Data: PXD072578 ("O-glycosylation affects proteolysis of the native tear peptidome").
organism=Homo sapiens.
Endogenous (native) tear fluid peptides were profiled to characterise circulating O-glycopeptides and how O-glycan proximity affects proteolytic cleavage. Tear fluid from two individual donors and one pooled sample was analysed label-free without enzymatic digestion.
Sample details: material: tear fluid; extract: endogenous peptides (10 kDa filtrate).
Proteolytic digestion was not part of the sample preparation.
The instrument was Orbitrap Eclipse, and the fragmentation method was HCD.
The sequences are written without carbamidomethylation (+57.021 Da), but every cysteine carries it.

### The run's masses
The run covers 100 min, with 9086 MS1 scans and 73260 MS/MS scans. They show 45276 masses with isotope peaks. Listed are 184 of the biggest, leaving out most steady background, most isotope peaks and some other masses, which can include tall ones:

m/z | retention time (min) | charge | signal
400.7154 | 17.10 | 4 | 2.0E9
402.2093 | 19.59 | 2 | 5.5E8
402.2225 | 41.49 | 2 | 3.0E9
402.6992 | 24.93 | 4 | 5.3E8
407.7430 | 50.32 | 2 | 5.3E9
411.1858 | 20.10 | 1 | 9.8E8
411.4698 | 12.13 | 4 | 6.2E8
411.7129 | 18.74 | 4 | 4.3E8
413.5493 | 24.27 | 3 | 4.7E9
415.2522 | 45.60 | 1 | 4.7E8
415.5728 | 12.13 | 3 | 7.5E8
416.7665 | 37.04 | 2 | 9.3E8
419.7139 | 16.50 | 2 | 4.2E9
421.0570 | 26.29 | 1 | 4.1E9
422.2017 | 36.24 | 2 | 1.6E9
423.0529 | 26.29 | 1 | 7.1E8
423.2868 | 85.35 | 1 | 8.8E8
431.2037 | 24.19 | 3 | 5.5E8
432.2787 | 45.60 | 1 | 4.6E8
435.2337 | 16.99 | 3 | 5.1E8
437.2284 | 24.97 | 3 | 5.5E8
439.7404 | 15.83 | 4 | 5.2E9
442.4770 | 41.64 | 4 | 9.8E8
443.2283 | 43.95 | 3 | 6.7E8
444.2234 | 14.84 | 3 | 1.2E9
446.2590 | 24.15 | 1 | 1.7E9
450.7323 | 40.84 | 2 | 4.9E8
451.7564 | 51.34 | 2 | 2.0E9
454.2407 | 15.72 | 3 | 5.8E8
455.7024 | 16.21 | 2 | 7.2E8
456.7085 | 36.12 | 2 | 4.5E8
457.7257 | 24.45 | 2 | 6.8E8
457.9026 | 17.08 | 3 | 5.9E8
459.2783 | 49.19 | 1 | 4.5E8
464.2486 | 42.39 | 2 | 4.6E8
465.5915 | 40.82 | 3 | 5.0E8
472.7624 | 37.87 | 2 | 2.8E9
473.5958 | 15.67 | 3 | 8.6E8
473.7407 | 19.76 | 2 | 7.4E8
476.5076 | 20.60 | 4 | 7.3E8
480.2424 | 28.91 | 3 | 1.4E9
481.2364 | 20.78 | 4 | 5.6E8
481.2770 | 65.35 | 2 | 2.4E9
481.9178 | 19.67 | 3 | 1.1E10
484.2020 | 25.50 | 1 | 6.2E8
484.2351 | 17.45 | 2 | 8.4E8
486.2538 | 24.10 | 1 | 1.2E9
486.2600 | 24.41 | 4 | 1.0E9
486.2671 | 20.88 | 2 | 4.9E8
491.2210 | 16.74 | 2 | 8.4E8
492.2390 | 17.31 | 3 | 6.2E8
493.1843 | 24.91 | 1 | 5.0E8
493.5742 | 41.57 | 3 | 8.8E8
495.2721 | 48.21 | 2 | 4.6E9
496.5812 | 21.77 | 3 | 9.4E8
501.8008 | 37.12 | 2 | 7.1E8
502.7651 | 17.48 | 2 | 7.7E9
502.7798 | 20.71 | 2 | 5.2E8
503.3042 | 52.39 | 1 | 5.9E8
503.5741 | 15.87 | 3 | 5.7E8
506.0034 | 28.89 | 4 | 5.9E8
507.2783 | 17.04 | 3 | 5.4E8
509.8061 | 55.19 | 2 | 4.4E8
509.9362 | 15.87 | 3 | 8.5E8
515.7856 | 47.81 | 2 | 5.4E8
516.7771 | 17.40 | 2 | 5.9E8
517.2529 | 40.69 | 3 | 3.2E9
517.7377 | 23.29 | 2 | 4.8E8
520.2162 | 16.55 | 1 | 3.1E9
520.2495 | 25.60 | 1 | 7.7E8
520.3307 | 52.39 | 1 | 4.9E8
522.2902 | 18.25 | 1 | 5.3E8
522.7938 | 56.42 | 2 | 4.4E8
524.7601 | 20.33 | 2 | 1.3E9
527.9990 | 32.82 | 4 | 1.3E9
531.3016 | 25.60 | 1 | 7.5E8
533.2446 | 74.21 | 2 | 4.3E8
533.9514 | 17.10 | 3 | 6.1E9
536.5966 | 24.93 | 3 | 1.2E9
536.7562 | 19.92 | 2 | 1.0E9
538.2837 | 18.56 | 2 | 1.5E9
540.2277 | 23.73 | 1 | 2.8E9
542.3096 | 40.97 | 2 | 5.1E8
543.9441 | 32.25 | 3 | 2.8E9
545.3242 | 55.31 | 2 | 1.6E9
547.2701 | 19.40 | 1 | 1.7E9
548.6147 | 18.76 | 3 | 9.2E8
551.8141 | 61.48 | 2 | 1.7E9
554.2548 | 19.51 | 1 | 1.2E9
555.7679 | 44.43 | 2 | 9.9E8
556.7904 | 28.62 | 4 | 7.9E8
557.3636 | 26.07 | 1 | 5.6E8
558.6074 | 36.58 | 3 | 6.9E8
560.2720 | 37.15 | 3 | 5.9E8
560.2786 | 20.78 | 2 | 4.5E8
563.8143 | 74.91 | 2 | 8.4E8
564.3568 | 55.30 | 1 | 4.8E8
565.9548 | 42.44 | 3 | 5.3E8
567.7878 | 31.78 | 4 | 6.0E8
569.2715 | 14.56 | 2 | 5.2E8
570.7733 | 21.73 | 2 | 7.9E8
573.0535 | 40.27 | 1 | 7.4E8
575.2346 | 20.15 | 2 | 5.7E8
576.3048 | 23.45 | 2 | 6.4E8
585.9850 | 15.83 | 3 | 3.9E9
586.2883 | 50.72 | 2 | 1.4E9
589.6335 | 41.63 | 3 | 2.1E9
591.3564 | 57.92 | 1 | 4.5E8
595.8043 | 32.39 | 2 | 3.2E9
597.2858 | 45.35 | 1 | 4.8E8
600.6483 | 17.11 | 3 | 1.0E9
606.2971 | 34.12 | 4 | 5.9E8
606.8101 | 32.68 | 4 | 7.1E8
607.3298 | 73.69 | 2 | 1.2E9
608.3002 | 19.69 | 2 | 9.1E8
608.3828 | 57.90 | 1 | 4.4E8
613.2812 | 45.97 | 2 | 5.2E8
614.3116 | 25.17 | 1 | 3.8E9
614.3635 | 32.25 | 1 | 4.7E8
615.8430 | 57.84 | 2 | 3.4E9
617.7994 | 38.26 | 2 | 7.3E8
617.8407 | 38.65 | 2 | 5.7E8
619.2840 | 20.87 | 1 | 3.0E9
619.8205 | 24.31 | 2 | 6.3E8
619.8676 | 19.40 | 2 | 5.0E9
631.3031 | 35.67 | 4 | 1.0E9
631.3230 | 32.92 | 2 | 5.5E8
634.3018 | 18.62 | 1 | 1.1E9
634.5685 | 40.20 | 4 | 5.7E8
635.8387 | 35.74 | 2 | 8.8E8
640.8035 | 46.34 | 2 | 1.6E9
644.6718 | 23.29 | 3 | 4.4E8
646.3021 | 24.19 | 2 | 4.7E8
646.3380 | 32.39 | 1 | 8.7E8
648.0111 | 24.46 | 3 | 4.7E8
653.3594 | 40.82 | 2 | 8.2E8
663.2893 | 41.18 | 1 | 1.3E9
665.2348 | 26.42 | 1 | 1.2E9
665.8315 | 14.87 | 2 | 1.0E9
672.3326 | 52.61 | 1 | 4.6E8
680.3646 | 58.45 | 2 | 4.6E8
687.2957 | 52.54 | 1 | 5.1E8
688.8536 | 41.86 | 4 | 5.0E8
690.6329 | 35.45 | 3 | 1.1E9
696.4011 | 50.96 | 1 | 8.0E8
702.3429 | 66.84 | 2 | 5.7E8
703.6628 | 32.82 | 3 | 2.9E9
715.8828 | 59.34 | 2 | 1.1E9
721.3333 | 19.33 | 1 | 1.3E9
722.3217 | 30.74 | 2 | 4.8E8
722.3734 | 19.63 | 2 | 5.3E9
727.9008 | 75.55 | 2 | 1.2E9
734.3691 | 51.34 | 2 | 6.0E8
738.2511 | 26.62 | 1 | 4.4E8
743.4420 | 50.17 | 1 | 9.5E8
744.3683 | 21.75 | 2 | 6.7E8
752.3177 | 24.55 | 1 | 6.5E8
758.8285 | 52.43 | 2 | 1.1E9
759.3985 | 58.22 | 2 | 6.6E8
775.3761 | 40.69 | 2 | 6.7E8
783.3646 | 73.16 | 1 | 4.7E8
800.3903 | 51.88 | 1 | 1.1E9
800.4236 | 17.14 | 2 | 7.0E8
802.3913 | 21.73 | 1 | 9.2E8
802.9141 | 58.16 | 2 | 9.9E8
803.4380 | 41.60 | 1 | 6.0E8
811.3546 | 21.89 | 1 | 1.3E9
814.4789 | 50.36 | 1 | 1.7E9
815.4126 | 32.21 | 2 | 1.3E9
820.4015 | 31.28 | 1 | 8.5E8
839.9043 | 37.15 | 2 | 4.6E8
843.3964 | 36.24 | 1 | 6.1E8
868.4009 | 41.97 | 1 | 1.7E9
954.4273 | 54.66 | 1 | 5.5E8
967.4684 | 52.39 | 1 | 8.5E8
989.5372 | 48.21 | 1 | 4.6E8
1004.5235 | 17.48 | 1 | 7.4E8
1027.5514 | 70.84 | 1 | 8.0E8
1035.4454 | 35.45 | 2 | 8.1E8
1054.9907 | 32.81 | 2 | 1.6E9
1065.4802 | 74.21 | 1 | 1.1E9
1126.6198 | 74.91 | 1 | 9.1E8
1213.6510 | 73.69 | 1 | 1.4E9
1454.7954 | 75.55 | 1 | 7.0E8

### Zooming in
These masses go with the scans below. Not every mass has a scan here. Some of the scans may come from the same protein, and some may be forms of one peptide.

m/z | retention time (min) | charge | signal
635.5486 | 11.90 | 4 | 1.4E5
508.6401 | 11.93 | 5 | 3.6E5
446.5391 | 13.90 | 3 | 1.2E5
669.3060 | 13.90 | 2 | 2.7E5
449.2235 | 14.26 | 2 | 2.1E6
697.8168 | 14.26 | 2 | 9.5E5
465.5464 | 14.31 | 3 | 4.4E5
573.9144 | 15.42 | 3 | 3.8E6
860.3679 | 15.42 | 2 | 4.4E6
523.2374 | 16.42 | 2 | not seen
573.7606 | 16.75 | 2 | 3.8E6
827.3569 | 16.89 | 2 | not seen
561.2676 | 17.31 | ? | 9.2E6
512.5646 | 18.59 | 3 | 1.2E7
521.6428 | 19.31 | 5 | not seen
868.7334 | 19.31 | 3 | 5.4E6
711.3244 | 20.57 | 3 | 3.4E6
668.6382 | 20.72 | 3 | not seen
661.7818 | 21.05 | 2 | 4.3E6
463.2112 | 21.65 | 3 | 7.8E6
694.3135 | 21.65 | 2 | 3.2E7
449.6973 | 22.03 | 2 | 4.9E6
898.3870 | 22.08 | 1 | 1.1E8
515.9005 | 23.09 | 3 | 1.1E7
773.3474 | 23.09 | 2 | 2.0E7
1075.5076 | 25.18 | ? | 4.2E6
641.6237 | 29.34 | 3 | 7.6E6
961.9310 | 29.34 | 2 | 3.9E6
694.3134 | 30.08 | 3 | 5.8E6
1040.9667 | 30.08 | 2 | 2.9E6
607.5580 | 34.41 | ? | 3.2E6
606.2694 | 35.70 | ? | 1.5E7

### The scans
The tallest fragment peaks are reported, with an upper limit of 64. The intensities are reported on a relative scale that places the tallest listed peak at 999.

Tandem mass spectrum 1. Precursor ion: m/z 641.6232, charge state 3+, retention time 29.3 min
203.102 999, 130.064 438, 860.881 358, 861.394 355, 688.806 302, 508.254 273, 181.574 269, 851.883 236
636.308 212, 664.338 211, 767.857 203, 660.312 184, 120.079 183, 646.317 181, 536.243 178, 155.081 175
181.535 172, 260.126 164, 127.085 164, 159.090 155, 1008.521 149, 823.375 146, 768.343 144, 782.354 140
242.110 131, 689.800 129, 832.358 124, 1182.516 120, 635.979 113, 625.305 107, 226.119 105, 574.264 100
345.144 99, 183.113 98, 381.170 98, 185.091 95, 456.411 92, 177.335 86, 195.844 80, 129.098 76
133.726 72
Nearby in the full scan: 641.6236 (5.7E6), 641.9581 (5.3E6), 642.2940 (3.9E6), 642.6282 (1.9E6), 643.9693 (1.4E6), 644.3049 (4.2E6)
Putative peptide: (-17.03)-QVSTHKQSESSHGWTGPS
Estimated probability: 0.90
Source protein: Filaggrin (FLG, P20930), a common contaminant
Fragment assignments:
203.102	y(2)+
860.881	b(16)++
688.806	b(13)++
851.883	b(16)-H2O++
664.338	b(6)+
646.317	b(6)-H2O+
536.243	b(5)+
155.081	GP internal
260.126	y(3)+
127.085	GP-CO internal
159.090	immonium W
823.375	b(15)-H2O++
242.110	y(3)-H2O+
832.358	b(15)++
1182.516	b(11)+
183.113	a(2)+
381.170	b(4)-H2O+
185.091	y(2)-H2O+

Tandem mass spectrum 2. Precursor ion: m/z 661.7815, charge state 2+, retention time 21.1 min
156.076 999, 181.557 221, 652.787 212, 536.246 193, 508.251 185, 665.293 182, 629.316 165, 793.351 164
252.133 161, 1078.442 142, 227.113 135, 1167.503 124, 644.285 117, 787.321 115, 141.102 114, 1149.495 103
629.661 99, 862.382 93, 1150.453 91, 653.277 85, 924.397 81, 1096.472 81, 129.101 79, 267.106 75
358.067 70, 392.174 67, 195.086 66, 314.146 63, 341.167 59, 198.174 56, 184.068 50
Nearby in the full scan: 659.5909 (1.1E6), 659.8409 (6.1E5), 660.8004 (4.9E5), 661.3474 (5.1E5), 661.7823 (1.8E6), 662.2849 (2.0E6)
Putative peptide: (-17.03)-QVSTHEQSESAH
Estimated probability: 0.99
Source protein: Filaggrin (FLG, P20930), a common contaminant
Fragment assignments:
156.076	y(1)+
652.787	precursor-H2O++
536.246	b(5)+
508.251	a(5)+
665.293	b(6)+
793.351	b(7)+
1078.442	b(10)-H2O+
227.113	y(2)+
1167.503	b(11)+
787.321	y(7)+
1149.495	b(11)-H2O+
862.382	b(8)-H2O+
1150.453	b(11)-NH3+
653.277	precursor-NH3++
924.397	y(8)+
1096.472	b(10)+
314.146	y(3)+

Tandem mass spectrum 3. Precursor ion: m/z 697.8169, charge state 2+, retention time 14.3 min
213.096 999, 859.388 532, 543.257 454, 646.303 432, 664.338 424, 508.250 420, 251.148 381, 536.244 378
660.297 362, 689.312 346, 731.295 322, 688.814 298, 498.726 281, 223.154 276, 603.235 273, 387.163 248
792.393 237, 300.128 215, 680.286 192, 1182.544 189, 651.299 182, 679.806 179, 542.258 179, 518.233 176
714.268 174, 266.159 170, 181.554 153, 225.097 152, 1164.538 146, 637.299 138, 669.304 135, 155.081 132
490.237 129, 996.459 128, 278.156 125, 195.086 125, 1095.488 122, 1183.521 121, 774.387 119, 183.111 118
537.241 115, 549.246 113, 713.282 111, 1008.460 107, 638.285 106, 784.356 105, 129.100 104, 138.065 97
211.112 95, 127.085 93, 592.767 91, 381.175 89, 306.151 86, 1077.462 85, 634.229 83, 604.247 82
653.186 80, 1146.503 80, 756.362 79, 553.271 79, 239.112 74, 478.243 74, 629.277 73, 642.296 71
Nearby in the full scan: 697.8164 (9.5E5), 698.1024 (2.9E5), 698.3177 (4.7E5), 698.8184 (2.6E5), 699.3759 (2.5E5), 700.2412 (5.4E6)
Putative peptide: (-17.03)-QVSTHKQSESSHG
Estimated probability: 0.99
Source protein: Filaggrin (FLG, P20930), a common contaminant
Fragment assignments:
213.096	y(2)+
859.388	y(8)+
664.338	b(6)+
508.250	a(5)+
536.244	b(5)+
660.297	b(12)++
689.312	precursor-NH3++
731.295	y(7)+
688.814	precursor-H2O++
498.726	y(9)++
603.235	y(6)+
387.163	y(4)+
792.393	b(7)+
300.128	y(3)+
1182.544	b(11)+
651.299	b(12)-H2O++
518.233	b(5)-H2O+
714.268	y(7)-NH3+
266.159	HK internal
225.097	SH internal
1164.538	b(11)-H2O+
996.459	y(9)+
195.086	y(2)-H2O+
1095.488	b(10)+
774.387	b(7)-H2O+
183.111	a(2)+
549.246	y(10)++
713.282	y(7)-H2O+
1008.460	b(9)+
211.112	b(2)+
592.767	y(11)++
381.175	b(4)-H2O+
239.112	TH internal
642.296	y(12)++

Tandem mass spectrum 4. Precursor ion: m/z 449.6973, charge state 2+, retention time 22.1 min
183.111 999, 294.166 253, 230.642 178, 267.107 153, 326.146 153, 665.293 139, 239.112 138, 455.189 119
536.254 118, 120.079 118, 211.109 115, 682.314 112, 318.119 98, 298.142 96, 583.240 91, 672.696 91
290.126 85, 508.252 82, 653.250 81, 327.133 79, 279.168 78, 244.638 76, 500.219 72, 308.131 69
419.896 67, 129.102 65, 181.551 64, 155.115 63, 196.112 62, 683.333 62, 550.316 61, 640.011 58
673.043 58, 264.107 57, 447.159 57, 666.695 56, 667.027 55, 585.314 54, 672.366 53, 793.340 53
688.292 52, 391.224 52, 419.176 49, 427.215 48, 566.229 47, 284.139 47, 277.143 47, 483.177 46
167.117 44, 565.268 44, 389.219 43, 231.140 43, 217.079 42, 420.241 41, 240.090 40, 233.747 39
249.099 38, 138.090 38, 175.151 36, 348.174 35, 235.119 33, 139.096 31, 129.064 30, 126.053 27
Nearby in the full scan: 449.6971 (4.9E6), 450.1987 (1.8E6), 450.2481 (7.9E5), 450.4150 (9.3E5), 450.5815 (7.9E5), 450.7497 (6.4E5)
Against scan 2, the neutral mass is about 424.17 Da lighter. The peaks in common include scan 2's b(5)+, b(6)+ and b(7)+. Shifted by that mass: scan 2's y(8)+ to 500.219 (y(4)+ here).
Putative peptide: (-17.03)-QVSTHEQS
Estimated probability: 0.85
Could also be: something else - 0.15
Source protein: Filaggrin (FLG, P20930), a common contaminant
Fragment assignments:
183.111	a(2)+
326.146	STH internal
665.293	b(6)+
455.189	STHE internal
536.254	b(5)+
211.109	b(2)+
298.142	b(3)+
583.240	y(5)-H2O+
508.252	a(5)+
500.219	y(4)+
793.340	b(7)+
688.292	y(6)+
483.177	y(4)-NH3+
217.079	y(2)-NH3+

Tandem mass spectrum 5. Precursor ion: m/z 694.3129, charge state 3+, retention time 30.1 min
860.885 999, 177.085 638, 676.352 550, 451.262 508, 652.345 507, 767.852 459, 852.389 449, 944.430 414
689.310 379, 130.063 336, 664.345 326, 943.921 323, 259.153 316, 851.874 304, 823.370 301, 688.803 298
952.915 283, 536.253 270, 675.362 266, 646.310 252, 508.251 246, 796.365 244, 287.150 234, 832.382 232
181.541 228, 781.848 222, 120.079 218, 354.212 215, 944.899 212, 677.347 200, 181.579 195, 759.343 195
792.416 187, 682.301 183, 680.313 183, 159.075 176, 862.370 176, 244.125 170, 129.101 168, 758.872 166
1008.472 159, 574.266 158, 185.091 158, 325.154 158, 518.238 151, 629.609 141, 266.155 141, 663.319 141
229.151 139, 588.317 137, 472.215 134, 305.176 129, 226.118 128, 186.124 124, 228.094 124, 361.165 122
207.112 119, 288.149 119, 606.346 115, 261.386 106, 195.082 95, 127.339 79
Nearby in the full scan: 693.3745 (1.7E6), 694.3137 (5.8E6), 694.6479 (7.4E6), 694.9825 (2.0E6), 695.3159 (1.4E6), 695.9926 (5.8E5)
Against scan 1, the neutral mass is about 158.07 Da heavier. Recurring here: scan 1's b(5)+, b(6)+, b(13)++ and b(16)++. Shifted by that mass: scan 1's y(2)+ to 361.165 (y(4)+ here).
Putative peptide: (-17.03)-QVSTHKQSESSHGWTGPSTG
Estimated probability: 0.90
Source protein: Filaggrin (FLG, P20930), a common contaminant
Fragment assignments:
860.885	b(16)++
177.085	y(2)+
852.389	b(16)-NH3++
944.430	b(18)-NH3++
689.310	b(13)++ iso1
664.345	b(6)+
943.921	b(18)-H2O++
851.874	b(16)-H2O++
823.370	b(15)-H2O++
688.803	b(13)++
952.915	b(18)++
536.253	b(5)+
508.251	a(5)+
832.382	b(15)++
781.848	b(14)++
680.313	b(13)-NH3++
159.075	y(2)-H2O+
1008.472	b(9)+
518.238	b(5)-H2O+
361.165	y(4)+

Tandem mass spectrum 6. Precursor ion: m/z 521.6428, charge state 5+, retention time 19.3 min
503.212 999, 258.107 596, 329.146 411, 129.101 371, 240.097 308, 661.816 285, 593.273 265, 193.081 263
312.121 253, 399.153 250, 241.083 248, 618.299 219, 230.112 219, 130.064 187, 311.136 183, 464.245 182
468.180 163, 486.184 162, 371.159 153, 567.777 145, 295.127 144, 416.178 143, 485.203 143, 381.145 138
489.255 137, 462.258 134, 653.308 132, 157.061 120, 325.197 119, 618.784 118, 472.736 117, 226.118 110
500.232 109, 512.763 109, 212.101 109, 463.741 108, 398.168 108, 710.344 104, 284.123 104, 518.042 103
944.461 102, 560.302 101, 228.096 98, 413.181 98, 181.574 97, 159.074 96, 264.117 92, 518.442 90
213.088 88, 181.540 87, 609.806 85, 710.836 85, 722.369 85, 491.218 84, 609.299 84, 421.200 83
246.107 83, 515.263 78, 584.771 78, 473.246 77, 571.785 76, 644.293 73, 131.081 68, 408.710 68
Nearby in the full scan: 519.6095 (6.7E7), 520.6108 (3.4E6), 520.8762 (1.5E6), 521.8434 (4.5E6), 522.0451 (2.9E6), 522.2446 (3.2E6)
Putative peptide: KQSESSHGWTGPSTGVRQGSHHEQ
Estimated probability: 0.90
Source protein: Filaggrin (FLG, P20930), a common contaminant
Fragment assignments:
258.107	y(2)-H2O+
661.816	y(12)++
593.273	b(11)++
618.299	y(11)++
567.777	y(10)++
653.308	y(18)+++
710.344	y(13)++
518.042	precursor-H2O^5
413.181	y(3)+
609.806	y(11)-H2O++ iso1
609.299	y(11)-H2O++
421.200	b(8)++

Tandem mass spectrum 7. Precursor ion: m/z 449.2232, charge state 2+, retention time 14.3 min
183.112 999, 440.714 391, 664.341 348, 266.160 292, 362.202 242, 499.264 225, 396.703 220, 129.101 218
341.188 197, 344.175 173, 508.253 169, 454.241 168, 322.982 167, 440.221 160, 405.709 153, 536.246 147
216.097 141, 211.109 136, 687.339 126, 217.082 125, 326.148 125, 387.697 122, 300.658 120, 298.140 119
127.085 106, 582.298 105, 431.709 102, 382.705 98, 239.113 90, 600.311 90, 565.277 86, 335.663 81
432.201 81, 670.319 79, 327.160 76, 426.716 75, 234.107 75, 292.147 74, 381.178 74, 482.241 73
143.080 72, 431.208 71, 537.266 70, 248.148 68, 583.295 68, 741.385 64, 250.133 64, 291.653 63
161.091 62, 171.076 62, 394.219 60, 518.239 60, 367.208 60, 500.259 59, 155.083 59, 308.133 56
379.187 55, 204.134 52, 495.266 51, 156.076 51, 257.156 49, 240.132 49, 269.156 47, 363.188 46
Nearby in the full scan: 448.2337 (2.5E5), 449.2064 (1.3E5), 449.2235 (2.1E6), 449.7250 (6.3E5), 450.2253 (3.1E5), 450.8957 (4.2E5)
Compared with scan 3, this peptide measures about 497.19 Da lighter. Recurring here: that scan's b(2)+, b(5)+ and b(6)+. Moved by the same mass, divided by the ion's charge: that scan's y(7)+ to 234.107 (y(2)+ here), y(8)+ to 362.202 (y(3)+ here), y(9)+ to 499.264 (y(4)+ here), y(9)++ to 250.133 (y(4)++ here), y(10)++ to 300.658 (y(5)++ here).
Putative peptide: (-17.03)-QVSTHKQS
Estimated probability: 0.99
Source protein: Filaggrin (FLG, P20930), a common contaminant
Fragment assignments:
183.112	a(2)+
440.714	precursor-NH3++
664.341	b(6)+
266.160	HK internal
362.202	y(3)+
499.264	y(4)+
396.703	b(7)++
344.175	y(6)++
508.253	a(5)+
454.241	STHK internal
440.221	precursor-H2O++
536.246	b(5)+
216.097	y(2)-H2O+
211.109	b(2)+
687.339	y(6)+
217.082	y(2)-NH3+
326.148	STH internal
387.697	b(7)-H2O++
300.658	y(5)++
298.140	b(3)+
582.298	y(5)-H2O+
239.113	TH internal
600.311	y(5)+
335.663	y(6)-NH3++
670.319	y(6)-NH3+
234.107	y(2)+
292.147	y(5)-NH3++
381.178	b(4)-H2O+
482.241	y(4)-NH3+
250.133	y(4)++
291.653	y(5)-H2O++
394.219	HKQ internal
518.239	b(5)-H2O+
367.208	THK internal
308.133	STH-H2O internal
495.266	THKQ internal

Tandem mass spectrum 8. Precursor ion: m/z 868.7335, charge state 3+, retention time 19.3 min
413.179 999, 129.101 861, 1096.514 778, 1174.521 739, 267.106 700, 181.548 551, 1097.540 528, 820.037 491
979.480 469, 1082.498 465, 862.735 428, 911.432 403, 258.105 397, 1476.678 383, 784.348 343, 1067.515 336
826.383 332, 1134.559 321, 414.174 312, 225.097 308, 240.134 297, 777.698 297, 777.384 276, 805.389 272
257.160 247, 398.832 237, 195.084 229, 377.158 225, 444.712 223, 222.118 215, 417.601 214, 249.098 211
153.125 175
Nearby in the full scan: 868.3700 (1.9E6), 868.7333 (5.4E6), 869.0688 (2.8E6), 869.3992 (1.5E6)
Putative peptide: KQSESSHGWTGPSTGVRQGSHHEQ
Estimated probability: 0.60
Could also be: something else - 0.40
Source protein: Filaggrin (FLG, P20930), a common contaminant, if the peptide is right
Fragment assignments:
413.179	y(3)+
1096.514	b(21)++
1174.521	y(22)++
267.106	y(4)-NH3++
862.735	precursor-H2O+++
258.105	y(2)-H2O+
1476.678	y(14)+
784.348	b(7)+
1134.559	y(10)+
225.097	SH internal
240.134	b(2)-NH3+
257.160	b(2)+

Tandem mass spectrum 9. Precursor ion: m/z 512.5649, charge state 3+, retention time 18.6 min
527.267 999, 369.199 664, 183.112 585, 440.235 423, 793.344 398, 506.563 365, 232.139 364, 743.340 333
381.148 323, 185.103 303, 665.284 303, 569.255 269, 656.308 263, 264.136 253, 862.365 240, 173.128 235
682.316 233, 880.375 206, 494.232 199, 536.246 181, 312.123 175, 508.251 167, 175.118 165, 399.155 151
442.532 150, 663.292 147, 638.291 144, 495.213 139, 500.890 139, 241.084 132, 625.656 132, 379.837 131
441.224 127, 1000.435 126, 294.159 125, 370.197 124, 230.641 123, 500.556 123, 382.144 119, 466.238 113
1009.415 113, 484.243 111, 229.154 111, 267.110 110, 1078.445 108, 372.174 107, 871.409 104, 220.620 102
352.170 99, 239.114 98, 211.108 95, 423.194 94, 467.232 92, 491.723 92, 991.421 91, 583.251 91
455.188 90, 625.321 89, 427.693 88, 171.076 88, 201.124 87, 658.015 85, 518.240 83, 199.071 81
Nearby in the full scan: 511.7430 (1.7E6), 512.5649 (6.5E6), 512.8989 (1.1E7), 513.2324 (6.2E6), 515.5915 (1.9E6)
Relative to scan 2, this peptide measures about 213.12 Da heavier. Shared peaks include that scan's b(5)+, b(6)+ and b(7)+. Moved by the same mass: that scan's y(1)+ to 369.199 (y(3)+ here), y(2)+ to 440.235 (y(4)+ here), y(3)+ to 527.267 (y(5)+ here), y(7)+ to 1000.435 (y(9)+ here).
Putative peptide: (-17.03)-QVSTHEQSESAHGR
Estimated probability: 0.99
Source protein: Filaggrin (FLG, P20930), a common contaminant
Fragment assignments:
527.267	y(5)+
369.199	y(3)+
183.112	a(2)+
440.235	y(4)+
793.344	b(7)+
506.563	precursor-H2O+++
232.139	y(2)+
743.340	y(7)+
185.103	y(3)++
665.284	b(6)+
569.255	y(10)++
656.308	y(6)+
264.136	y(5)++
862.365	b(8)-H2O+
880.375	b(8)+
536.246	b(5)+
508.251	a(5)+
175.118	y(1)+
442.532	y(12)+++
663.292	y(12)++
638.291	y(6)-H2O+
1000.435	y(9)+
1009.415	b(9)+
267.110	HE internal
1078.445	b(10)-H2O+
372.174	y(7)++
220.620	y(4)++
352.170	y(3)-NH3+
239.114	TH internal
211.108	b(2)+
491.723	y(9)-H2O++
455.188	STHE internal
427.693	y(8)-NH3++

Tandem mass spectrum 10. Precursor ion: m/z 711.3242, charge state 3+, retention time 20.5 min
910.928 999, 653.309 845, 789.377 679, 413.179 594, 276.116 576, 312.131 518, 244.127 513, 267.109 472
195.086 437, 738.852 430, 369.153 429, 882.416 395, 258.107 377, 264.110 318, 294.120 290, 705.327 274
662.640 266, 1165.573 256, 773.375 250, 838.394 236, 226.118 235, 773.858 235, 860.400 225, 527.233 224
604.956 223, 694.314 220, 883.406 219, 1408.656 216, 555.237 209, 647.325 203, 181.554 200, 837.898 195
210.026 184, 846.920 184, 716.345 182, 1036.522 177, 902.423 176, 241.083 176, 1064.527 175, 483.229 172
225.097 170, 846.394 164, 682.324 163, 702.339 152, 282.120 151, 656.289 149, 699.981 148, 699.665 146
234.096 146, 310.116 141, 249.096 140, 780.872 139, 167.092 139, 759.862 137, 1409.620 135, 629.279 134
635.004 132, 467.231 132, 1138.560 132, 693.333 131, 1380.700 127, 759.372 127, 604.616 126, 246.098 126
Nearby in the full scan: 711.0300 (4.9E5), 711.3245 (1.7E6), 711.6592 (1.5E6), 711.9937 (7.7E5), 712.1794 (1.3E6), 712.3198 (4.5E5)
Putative peptide: SSHGWTGPSTGVRQGSHHEQ
Estimated probability: 0.90
Source protein: Filaggrin (FLG, P20930), a common contaminant
Fragment assignments:
910.928	y(17)++
653.309	y(18)+++
789.377	y(15)++
413.179	y(3)+
276.116	y(2)+
312.131	b(3)+
267.109	y(4)-NH3++
195.086	HG internal
738.852	y(14)++
369.153	b(4)+
882.416	y(16)++
258.107	y(2)-H2O+
264.110	SHG-H2O internal
294.120	b(3)-H2O+
705.327	precursor-H2O+++
860.400	b(17)++
555.237	b(5)+
225.097	SH internal
282.120	SHG internal
167.092	HG-CO internal

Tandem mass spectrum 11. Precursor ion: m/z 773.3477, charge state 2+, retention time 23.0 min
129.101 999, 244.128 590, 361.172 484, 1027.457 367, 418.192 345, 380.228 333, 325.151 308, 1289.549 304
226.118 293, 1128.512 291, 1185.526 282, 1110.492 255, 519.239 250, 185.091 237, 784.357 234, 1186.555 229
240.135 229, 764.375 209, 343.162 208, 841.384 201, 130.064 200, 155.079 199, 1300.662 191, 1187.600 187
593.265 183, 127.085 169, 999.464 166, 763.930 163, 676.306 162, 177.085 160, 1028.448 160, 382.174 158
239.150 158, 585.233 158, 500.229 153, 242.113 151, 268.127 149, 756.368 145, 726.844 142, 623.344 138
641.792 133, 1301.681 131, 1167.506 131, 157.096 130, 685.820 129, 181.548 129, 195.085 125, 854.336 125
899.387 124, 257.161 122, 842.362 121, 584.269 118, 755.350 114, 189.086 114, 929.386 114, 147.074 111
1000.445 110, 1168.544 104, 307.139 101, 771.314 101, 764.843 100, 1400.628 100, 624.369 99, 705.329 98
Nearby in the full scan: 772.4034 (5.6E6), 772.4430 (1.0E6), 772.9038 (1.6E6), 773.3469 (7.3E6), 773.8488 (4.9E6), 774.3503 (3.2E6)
Against scan 5, the neutral mass is about 535.24 Da lighter. The peaks in common include that scan's y(2)+ and y(4)+. Shifted by that mass, divided by the ion's charge: that scan's b(16)++ to 593.265 (b(11)++ here).
Putative peptide: KQSESSHGWTGPSTG
Estimated probability: 0.99
Source protein: Filaggrin (FLG, P20930), a common contaminant
Fragment assignments:
361.172	y(4)+
1027.457	b(9)+
418.192	y(5)+
1289.549	y(13)+
1128.512	b(10)+
1185.526	b(11)+
1110.492	b(10)-H2O+
519.239	y(6)+
784.357	b(7)+
240.135	b(2)-NH3+
343.162	y(4)-H2O+
841.384	b(8)+
593.265	b(11)++
999.464	a(9)+
676.306	b(13)-H2O++
177.085	y(2)+
239.150	b(2)-H2O+
242.113	GPS internal
641.792	b(12)++
1167.506	b(11)-H2O+
899.387	y(9)+
257.161	b(2)+
584.269	b(11)-H2O++
764.843	precursor-NH3++
705.329	y(7)+

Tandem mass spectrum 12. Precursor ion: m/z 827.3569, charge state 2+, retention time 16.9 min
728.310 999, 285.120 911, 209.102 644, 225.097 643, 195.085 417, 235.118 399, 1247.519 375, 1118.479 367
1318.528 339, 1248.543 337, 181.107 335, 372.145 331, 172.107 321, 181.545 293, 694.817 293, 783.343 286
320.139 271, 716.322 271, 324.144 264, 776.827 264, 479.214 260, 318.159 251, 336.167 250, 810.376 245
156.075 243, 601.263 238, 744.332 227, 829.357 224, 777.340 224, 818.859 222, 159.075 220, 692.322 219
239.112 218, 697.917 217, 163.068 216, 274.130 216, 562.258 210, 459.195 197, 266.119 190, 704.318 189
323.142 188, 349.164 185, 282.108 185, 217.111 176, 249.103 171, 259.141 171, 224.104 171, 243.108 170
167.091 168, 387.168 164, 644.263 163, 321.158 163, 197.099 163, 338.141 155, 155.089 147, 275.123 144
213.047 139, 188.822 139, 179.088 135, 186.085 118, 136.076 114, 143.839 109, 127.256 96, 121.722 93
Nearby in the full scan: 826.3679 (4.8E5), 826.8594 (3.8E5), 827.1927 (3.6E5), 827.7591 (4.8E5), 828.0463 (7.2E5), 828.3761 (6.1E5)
Putative peptide: TPHAETSSGGQAASSHE
Estimated probability: 0.95
Source protein: Filaggrin (FLG, P20930), a common contaminant
Fragment assignments:
728.310	y(15)++
285.120	y(2)+
1247.519	y(13)+
1118.479	y(12)+
1318.528	y(14)+
372.145	y(3)+
776.827	y(16)++
318.159	b(3)-H2O+
336.167	b(3)+
601.263	y(6)+
818.859	precursor-NH3++
243.108	GGQ internal

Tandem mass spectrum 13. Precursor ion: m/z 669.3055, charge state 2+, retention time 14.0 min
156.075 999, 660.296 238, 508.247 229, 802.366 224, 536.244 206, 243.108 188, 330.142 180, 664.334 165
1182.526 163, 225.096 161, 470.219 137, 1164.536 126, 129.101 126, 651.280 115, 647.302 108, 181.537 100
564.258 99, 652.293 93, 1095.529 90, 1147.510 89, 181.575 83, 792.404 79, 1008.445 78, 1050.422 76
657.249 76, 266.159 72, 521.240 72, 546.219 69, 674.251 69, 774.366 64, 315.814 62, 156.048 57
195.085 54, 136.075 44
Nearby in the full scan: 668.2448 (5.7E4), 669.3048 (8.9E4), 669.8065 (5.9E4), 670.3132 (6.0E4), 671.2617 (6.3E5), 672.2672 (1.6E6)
Compared with scan 3, the neutral mass is about 57.02 Da lighter. Shared peaks include scan 3's b(5)+, b(6)+, b(7)+ and b(11)+. Moved by the same mass: scan 3's y(2)+ to 156.075 (y(1)+ here), y(3)+ to 243.108 (y(2)+ here), y(4)+ to 330.142 (y(3)+ here), y(6)+ to 546.219 (y(5)+ here), y(8)+ to 802.366 (y(7)+ here).
Putative peptide: (-17.03)-QVSTHKQSESSH
Estimated probability: 0.99
Source protein: Filaggrin (FLG, P20930), a common contaminant
Fragment assignments:
156.075	y(1)+
660.296	precursor-H2O++
508.247	a(5)+
802.366	y(7)+
536.244	b(5)+
243.108	y(2)+
330.142	y(3)+
664.334	b(6)+
1182.526	b(11)+
225.096	y(2)-H2O+
470.219	y(8)++
1164.536	b(11)-H2O+
647.302	b(6)-NH3+
564.258	y(10)++
792.404	b(7)+
657.249	y(6)-NH3+
266.159	HK internal
546.219	y(5)+

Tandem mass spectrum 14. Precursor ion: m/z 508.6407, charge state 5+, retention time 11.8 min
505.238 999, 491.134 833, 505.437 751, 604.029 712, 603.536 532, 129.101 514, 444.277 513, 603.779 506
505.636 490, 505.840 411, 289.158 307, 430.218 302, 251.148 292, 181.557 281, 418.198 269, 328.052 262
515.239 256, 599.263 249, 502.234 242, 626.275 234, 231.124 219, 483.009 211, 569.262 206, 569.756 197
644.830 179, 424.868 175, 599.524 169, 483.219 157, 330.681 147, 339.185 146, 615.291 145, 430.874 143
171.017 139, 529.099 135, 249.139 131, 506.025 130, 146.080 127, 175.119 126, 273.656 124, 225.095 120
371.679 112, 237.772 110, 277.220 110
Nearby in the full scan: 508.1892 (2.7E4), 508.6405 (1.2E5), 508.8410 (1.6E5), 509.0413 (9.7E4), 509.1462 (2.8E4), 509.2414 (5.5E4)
Putative peptide: KHSHHDKHEDNKQEENKENR
Estimated probability: 0.90
Source protein: Filaggrin (FLG, P20930), a common contaminant
Fragment assignments:
505.238	precursor-NH3^5
505.437	precursor-NH3^5 iso1
505.636	precursor-NH3^5 iso2
505.840	precursor-NH3^5 iso3
289.158	y(2)+
430.218	y(10)+++
418.198	y(3)+
515.239	y(8)-NH3++
626.275	b(10)++
330.681	y(5)++
249.139	b(2)-NH3+
175.119	y(1)+
273.656	y(4)++
371.679	b(6)++

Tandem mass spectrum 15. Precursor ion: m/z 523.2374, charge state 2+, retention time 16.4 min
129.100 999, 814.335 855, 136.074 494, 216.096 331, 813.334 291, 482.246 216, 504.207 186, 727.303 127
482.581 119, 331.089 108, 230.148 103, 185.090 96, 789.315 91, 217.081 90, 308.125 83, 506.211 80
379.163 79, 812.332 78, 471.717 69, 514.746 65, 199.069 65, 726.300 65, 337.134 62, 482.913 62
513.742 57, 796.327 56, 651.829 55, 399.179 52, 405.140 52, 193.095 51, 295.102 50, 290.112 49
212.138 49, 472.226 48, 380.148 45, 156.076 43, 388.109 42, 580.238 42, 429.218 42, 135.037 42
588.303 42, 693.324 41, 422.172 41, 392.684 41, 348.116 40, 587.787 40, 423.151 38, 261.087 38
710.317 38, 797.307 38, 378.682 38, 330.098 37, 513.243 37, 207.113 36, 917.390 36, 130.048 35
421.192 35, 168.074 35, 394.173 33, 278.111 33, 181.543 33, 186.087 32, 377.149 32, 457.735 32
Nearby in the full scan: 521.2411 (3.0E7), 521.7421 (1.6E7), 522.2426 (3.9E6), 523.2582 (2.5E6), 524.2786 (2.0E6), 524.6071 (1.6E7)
Putative peptide: KQSESSHGW
Estimated probability: 0.90
Source protein: Filaggrin (FLG, P20930), a common contaminant
Fragment assignments:
789.315	y(7)+
399.179	y(3)+
392.684	b(7)++
917.390	y(8)+
421.192	b(8)++

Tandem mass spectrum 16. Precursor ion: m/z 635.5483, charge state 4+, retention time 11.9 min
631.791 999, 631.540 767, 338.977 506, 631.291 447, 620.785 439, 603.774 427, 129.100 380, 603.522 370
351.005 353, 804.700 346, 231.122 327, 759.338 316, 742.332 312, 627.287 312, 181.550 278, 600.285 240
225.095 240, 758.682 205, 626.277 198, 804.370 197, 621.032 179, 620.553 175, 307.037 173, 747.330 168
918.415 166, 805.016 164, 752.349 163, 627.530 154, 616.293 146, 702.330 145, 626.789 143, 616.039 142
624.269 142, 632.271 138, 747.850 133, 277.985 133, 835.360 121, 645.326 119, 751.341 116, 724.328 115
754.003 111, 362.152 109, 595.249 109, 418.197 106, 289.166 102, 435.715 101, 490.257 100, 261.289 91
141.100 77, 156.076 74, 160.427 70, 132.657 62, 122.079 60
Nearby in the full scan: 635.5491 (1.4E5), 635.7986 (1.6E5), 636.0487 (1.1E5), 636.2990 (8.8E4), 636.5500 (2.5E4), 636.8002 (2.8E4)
The same neutral mass as scan 14, in a different charge state and at about the same time. Shared peaks include scan 14's b(10)++, y(2)+ and y(3)+.
Putative peptide: KHSHHDKHEDNKQEENKENR
Estimated probability: 0.99
Source protein: Filaggrin (FLG, P20930), a common contaminant
Fragment assignments:
631.791	precursor-NH3++++ iso2
631.540	precursor-NH3++++ iso1
631.291	precursor-NH3++++
603.774	y(19)++++ iso1
603.522	y(19)++++
804.700	y(19)+++ iso1
742.332	b(6)+
627.287	b(15)+++
758.682	y(18)+++
626.277	b(10)++
804.370	y(19)+++
918.415	y(7)+
702.330	y(11)++
724.328	b(6)-H2O+
418.197	y(3)+
289.166	y(2)+
435.715	b(7)++
490.257	b(4)+

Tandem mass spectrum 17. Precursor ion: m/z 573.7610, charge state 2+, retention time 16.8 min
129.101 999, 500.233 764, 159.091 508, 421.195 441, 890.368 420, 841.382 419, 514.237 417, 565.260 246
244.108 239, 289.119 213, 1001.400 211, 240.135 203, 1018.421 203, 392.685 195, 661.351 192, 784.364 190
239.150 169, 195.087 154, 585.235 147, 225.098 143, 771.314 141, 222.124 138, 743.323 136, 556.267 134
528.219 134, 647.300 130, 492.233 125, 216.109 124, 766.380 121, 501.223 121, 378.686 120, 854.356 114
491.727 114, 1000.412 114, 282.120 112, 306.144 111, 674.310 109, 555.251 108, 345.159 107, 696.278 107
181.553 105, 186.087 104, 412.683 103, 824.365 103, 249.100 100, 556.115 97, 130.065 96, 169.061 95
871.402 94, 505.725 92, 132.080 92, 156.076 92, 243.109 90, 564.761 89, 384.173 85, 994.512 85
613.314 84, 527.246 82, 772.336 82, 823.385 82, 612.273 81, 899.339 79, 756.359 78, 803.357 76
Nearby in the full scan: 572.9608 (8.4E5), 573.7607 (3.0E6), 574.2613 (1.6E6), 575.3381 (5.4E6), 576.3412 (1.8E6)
Compared with scan 15, the neutral mass is about 101.05 Da heavier. Recurring here: scan 15's b(7)++ and b(8)++. Moved by the same mass: scan 15's y(3)+ to 500.233 (y(4)+ here), y(7)+ to 890.368 (y(8)+ here), y(8)+ to 1018.421 (y(9)+ here).
Putative peptide: KQSESSHGWT
Estimated probability: 0.99
Source protein: Filaggrin (FLG, P20930), a common contaminant
Fragment assignments:
500.233	y(4)+
159.091	immonium W
421.195	b(8)++
890.368	y(8)+
841.382	b(8)+
514.237	b(9)++
244.108	GW internal
1001.400	y(9)-NH3+
240.135	b(2)-NH3+
1018.421	y(9)+
392.685	b(7)++
784.364	b(7)+
239.150	b(2)-H2O+
195.087	HG internal
225.098	SH internal
647.300	b(6)+
1000.412	y(9)-H2O+
282.120	SHG internal
306.144	y(2)+
345.159	y(3)-H2O+
412.683	b(8)-NH3++
824.365	b(8)-NH3+
505.725	b(9)-NH3++
564.761	precursor-H2O++
384.173	b(7)-NH3++
823.385	b(8)-H2O+

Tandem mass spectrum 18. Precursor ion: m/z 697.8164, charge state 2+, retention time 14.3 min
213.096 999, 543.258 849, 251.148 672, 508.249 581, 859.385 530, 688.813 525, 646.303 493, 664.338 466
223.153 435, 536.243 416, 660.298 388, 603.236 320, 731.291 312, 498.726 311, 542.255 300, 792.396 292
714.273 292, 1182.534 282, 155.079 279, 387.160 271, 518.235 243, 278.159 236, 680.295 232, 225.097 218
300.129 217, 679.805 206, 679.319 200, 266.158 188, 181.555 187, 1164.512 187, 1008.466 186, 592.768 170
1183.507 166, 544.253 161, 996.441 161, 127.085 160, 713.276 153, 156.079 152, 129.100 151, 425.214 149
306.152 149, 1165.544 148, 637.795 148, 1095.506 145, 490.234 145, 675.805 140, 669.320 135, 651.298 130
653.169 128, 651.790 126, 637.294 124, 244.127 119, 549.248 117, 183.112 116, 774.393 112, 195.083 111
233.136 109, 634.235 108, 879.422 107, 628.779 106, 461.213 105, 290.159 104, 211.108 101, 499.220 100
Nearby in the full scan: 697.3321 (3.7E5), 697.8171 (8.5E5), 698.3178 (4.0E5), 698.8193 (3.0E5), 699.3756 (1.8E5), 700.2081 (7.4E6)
The same precursor as scan 3 and at about the same time. Recurring here: scan 3's y(4)+, y(6)+, y(7)+, y(8)+, y(9)+, y(9)++, y(10)++ and y(11)++.
Putative peptide: (-17.03)-QVSTHKQSESSHG
Estimated probability: 0.99
Source protein: Filaggrin (FLG, P20930), a common contaminant
Fragment assignments:
213.096	y(2)+
508.249	a(5)+
859.385	y(8)+
688.813	precursor-H2O++
664.338	b(6)+
536.243	b(5)+
660.298	b(12)++
603.236	y(6)+
731.291	y(7)+
498.726	y(9)++
792.396	b(7)+
714.273	y(7)-NH3+
1182.534	b(11)+
387.160	y(4)+
518.235	b(5)-H2O+
225.097	SH internal
300.129	y(3)+
266.158	HK internal
1164.512	b(11)-H2O+
1008.466	b(9)+
592.768	y(11)++
996.441	y(9)+
713.276	y(7)-H2O+
425.214	VSTH internal
1095.506	b(10)+
651.298	b(12)-H2O++
651.790	b(12)-NH3++
549.248	y(10)++
183.112	a(2)+
774.393	b(7)-H2O+
879.422	b(8)+
211.108	b(2)+

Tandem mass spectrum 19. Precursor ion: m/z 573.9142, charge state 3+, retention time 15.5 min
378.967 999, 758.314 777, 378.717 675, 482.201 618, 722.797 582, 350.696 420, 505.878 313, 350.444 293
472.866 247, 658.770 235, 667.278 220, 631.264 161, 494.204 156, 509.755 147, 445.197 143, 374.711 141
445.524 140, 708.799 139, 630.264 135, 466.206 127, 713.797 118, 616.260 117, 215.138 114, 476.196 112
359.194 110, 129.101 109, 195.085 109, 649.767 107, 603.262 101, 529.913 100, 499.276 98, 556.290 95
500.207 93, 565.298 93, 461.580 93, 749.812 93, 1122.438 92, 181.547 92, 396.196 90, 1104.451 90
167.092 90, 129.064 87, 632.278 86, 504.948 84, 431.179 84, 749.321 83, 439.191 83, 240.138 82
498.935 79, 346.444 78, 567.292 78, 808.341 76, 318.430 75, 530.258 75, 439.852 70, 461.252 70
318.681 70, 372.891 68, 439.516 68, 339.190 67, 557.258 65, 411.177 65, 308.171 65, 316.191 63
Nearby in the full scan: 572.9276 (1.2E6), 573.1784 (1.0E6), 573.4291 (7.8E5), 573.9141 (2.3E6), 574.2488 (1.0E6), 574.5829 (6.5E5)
Putative peptide: (-17.03)-QSGTHHTESSSHGQAVS
Estimated probability: 0.99
Source protein: Filaggrin (FLG, P20930), a common contaminant
Fragment assignments:
758.314	b(15)++
722.797	b(14)++
658.770	b(13)++
631.264	b(6)+
494.204	b(5)+
630.264	b(12)++
466.206	a(5)+
713.797	b(14)-H2O++
476.196	b(5)-H2O+
649.767	b(13)-H2O++
603.262	a(6)+
749.812	b(15)-NH3++
1122.438	b(11)+
1104.451	b(11)-H2O+
431.179	b(8)++
749.321	b(15)-H2O++

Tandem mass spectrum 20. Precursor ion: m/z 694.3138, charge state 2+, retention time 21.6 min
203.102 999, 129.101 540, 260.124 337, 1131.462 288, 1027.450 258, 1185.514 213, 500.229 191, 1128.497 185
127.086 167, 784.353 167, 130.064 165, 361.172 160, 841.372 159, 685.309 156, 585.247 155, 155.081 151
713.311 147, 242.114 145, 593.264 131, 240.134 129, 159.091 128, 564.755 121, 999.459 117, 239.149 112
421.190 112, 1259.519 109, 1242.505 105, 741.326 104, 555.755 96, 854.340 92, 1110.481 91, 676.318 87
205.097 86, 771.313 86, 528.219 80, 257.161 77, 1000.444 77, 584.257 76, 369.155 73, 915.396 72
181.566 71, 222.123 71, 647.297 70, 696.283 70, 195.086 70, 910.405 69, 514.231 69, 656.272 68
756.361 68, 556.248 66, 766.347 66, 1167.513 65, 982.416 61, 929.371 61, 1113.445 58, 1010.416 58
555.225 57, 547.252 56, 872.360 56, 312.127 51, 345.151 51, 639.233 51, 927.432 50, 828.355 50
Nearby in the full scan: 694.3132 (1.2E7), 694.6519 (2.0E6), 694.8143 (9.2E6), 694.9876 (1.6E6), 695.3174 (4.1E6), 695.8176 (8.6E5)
Relative to scan 11, the neutral mass is about 158.07 Da lighter. The peaks in common include that scan's b(2)+, b(7)+, b(8)+, b(9)+, b(10)+, b(11)+ and b(11)++. Shifted by that mass: that scan's y(4)+ to 203.102 (y(2)+ here), y(5)+ to 260.124 (y(3)+ here), y(6)+ to 361.172 (y(4)+ here), y(7)+ to 547.252 (y(5)+ here), y(9)+ to 741.326 (y(7)+ here).
Putative peptide: KQSESSHGWTGPS
Estimated probability: 0.99
Source protein: Filaggrin (FLG, P20930), a common contaminant
Fragment assignments:
203.102	y(2)+
260.124	y(3)+
1131.462	y(11)+
1027.450	b(9)+
1185.514	b(11)+
1128.497	b(10)+
127.086	GP-CO internal
784.353	b(7)+
361.172	y(4)+
841.372	b(8)+
685.309	precursor-H2O++
155.081	GP internal
242.114	y(3)-H2O+
593.264	b(11)++
240.134	b(2)-NH3+
159.091	immonium W
564.755	b(10)++
999.459	a(9)+
239.149	b(2)-H2O+
421.190	b(8)++
1259.519	y(12)+
1242.505	y(12)-NH3+
741.326	y(7)+
555.755	b(10)-H2O++
1110.481	b(10)-H2O+
257.161	b(2)+
584.257	b(11)-H2O++
915.396	y(9)+
647.297	b(6)+
195.086	HG internal
514.231	b(9)++
756.361	a(7)+
556.248	b(10)-NH3++
766.347	b(7)-H2O+
1167.513	b(11)-H2O+
1113.445	y(11)-H2O+
1010.416	b(9)-NH3+
547.252	y(5)+
312.127	SSH internal
345.151	GWT internal
828.355	y(8)+

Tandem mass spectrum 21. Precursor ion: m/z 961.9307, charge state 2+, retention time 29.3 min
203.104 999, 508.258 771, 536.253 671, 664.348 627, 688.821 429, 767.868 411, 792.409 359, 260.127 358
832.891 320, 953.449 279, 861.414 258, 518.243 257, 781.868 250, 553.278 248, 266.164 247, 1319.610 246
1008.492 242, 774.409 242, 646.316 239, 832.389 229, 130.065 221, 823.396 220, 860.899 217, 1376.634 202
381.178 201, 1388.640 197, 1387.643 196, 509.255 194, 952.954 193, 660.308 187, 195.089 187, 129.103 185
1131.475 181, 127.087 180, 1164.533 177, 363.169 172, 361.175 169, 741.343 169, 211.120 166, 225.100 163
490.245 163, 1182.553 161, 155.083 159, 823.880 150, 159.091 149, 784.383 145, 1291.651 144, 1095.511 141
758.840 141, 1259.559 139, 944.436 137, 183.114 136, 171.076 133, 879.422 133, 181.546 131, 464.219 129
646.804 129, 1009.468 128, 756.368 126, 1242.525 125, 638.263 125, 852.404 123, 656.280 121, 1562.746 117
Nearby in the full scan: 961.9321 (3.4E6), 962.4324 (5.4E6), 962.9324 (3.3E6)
Same neutral mass as scan 1, in a different charge state and at about the same time. The peaks in common include scan 1's b(5)+, b(6)+, b(13)++, b(16)++, y(2)+ and y(3)+.
Putative peptide: (-17.03)-QVSTHKQSESSHGWTGPS
Estimated probability: 0.99
Source protein: Filaggrin (FLG, P20930), a common contaminant
Fragment assignments:
203.104	y(2)+
508.258	a(5)+
536.253	b(5)+
664.348	b(6)+
688.821	b(13)++
792.409	b(7)+
260.127	y(3)+
832.891	b(15)++ iso1
953.449	precursor-H2O++ iso1
518.243	b(5)-H2O+
781.868	b(14)++
266.164	HK internal
1319.610	b(12)+
1008.492	b(9)+
774.409	b(7)-H2O+
832.389	b(15)++
860.899	b(16)++
1376.634	b(13)+
381.178	b(4)-H2O+
1388.640	y(13)+ iso1
1387.643	y(13)+
952.954	precursor-H2O++
660.308	b(12)++
195.089	HG internal
1131.475	y(11)+
127.087	GP-CO internal
1164.533	b(11)-H2O+
361.175	y(4)+
741.343	y(7)+
225.100	SH internal
1182.553	b(11)+
155.083	GP internal
823.880	b(15)-NH3++
159.091	immonium W
1095.511	b(10)+
1259.559	y(12)+
183.114	a(2)+
1242.525	y(12)-NH3+

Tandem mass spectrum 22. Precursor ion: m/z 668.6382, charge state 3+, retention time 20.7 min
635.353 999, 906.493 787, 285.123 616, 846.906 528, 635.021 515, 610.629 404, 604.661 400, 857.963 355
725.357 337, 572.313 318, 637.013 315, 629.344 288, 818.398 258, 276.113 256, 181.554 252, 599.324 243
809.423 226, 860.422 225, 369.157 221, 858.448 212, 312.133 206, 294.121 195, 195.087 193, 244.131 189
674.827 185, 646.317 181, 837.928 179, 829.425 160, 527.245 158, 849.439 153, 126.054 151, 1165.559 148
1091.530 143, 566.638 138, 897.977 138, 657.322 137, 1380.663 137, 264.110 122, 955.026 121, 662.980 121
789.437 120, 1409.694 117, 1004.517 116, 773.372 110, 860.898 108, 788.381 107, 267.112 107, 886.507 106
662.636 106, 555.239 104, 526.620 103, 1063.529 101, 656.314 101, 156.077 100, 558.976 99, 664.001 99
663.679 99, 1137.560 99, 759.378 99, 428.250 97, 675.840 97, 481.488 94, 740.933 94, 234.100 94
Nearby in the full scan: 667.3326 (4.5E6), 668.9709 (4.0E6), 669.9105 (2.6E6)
Against scan 10, the neutral mass is about 128.06 Da lighter. Shared peaks include scan 10's b(3)+, b(4)+ and b(5)+. Moved by the same mass, divided by the ion's charge: scan 10's y(3)+ to 285.123 (y(2)+ here), y(14)++ to 674.827 (y(13)++ here), y(15)++ to 725.357 (y(14)++ here), y(16)++ to 818.398 (y(15)++ here), y(17)++ to 846.906 (y(16)++ here).
Putative peptide: SSHGWTGPSTGVRQGSHHE
Estimated probability: 0.90
Source protein: Filaggrin (FLG, P20930), a common contaminant
Fragment assignments:
285.123	y(2)+
846.906	y(16)++
610.629	y(17)+++
725.357	y(14)++
818.398	y(15)++
860.422	b(17)++
369.157	b(4)+
312.133	b(3)+
294.121	b(3)-H2O+
674.827	y(13)++
646.317	y(12)++
527.245	a(5)+
662.980	precursor-NH3+++
267.112	y(2)-H2O+
662.636	precursor-H2O+++
555.239	b(5)+

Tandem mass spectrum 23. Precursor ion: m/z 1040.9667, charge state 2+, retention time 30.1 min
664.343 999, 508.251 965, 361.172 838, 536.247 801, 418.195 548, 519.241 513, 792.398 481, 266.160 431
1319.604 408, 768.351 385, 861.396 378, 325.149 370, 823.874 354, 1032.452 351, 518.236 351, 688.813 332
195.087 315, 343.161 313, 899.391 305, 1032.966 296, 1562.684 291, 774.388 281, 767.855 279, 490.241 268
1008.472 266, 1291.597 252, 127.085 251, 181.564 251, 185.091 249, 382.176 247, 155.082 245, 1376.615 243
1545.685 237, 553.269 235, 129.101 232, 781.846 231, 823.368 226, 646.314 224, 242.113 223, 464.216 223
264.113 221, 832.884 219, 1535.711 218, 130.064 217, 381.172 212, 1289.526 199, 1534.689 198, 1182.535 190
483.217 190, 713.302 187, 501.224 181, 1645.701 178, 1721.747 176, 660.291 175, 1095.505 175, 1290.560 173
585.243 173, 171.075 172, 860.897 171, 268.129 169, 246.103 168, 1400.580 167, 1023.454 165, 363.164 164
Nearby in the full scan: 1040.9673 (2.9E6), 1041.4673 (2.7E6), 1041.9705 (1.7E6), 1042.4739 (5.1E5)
The same neutral mass as scan 5, in a different charge state and at about the same time. Recurring here: scan 5's b(5)+, b(6)+, b(9)+, b(13)++, b(14)++, b(16)++ and y(4)+.
Putative peptide: (-17.03)-QVSTHKQSESSHGWTGPSTG
Estimated probability: 0.99
Source protein: Filaggrin (FLG, P20930), a common contaminant
Fragment assignments:
664.343	b(6)+
508.251	a(5)+
361.172	y(4)+
536.247	b(5)+
418.195	y(5)+
519.241	y(6)+
792.398	b(7)+
266.160	HK internal
1319.604	b(12)+
823.874	b(15)-NH3++
1032.452	precursor-NH3++
518.236	b(5)-H2O+
688.813	b(13)++
195.087	HG internal
343.161	y(4)-H2O+
899.391	y(9)+
1562.684	b(14)+
774.388	b(7)-H2O+
1008.472	b(9)+
1291.597	a(12)+
127.085	GP-CO internal
185.091	PS internal
155.082	GP internal
1376.615	b(13)+
1545.685	y(15)+
781.846	b(14)++
823.368	b(15)-H2O++
242.113	GPS internal
832.884	y(16)-H2O++
381.172	b(4)-H2O+
1289.526	y(13)+
1182.535	b(11)+
501.224	y(6)-H2O+
660.291	b(12)++
1095.505	b(10)+
860.897	b(16)++
1400.580	y(14)-NH3+

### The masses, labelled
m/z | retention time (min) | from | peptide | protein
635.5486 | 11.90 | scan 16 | KHSHHDKHEDNKQEENKENR | FLG, a contaminant
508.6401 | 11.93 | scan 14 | KHSHHDKHEDNKQEENKENR | FLG, a contaminant
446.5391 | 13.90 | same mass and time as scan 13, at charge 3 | (-17.03)-QVSTHKQSESSH | FLG, a contaminant
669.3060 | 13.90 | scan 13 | (-17.03)-QVSTHKQSESSH | FLG, a contaminant
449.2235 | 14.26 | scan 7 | (-17.03)-QVSTHKQS | FLG, a contaminant
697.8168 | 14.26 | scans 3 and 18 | (-17.03)-QVSTHKQSESSHG | FLG, a contaminant
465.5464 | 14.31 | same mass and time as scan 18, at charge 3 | (-17.03)-QVSTHKQSESSHG | FLG, a contaminant
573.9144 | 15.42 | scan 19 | (-17.03)-QSGTHHTESSSHGQAVS | FLG, a contaminant
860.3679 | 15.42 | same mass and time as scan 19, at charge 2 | (-17.03)-QSGTHHTESSSHGQAVS | FLG, a contaminant
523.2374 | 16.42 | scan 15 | KQSESSHGW | FLG, a contaminant
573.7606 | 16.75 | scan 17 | KQSESSHGWT | FLG, a contaminant
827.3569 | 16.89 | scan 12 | TPHAETSSGGQAASSHE | FLG, a contaminant
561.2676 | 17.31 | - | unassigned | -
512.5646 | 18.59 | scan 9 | (-17.03)-QVSTHEQSESAHGR | FLG, a contaminant
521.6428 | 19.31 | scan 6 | KQSESSHGWTGPSTGVRQGSHHEQ | FLG, a contaminant
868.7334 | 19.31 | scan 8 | KQSESSHGWTGPSTGVRQGSHHEQ (uncertain) | FLG, a contaminant, if the peptide is right
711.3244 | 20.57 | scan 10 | SSHGWTGPSTGVRQGSHHEQ | FLG, a contaminant
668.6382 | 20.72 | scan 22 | SSHGWTGPSTGVRQGSHHE | FLG, a contaminant
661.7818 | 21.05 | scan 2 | (-17.03)-QVSTHEQSESAH | FLG, a contaminant
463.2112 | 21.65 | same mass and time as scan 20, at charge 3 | KQSESSHGWTGPS | FLG, a contaminant
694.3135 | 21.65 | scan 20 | KQSESSHGWTGPS | FLG, a contaminant
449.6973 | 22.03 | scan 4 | (-17.03)-QVSTHEQS | FLG, a contaminant
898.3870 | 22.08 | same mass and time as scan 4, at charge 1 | (-17.03)-QVSTHEQS | FLG, a contaminant
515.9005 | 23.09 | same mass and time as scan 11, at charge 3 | KQSESSHGWTGPSTG | FLG, a contaminant
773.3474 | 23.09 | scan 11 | KQSESSHGWTGPSTG | FLG, a contaminant
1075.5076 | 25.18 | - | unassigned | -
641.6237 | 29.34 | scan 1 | (-17.03)-QVSTHKQSESSHGWTGPS | FLG, a contaminant
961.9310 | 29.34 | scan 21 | (-17.03)-QVSTHKQSESSHGWTGPS | FLG, a contaminant
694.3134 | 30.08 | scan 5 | (-17.03)-QVSTHKQSESSHGWTGPSTG | FLG, a contaminant
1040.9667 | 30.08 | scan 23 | (-17.03)-QVSTHKQSESSHGWTGPSTG | FLG, a contaminant
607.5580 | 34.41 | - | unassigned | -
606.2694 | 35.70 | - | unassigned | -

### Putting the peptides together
- Scans 1, 2, 3, 4, 5, 6, 7, 9, 10, 11, 12, 13, 14, 15, 16, 17, 18, 19, 20, 21, 22 and 23: 18 peptides of Filaggrin (FLG, P20930), a common contaminant. These scans cover residues 103-122, 796-824, 1007-1023, 1120-1133 and 1328-1344 of its 4061 residues. Scan 8 may belong here too.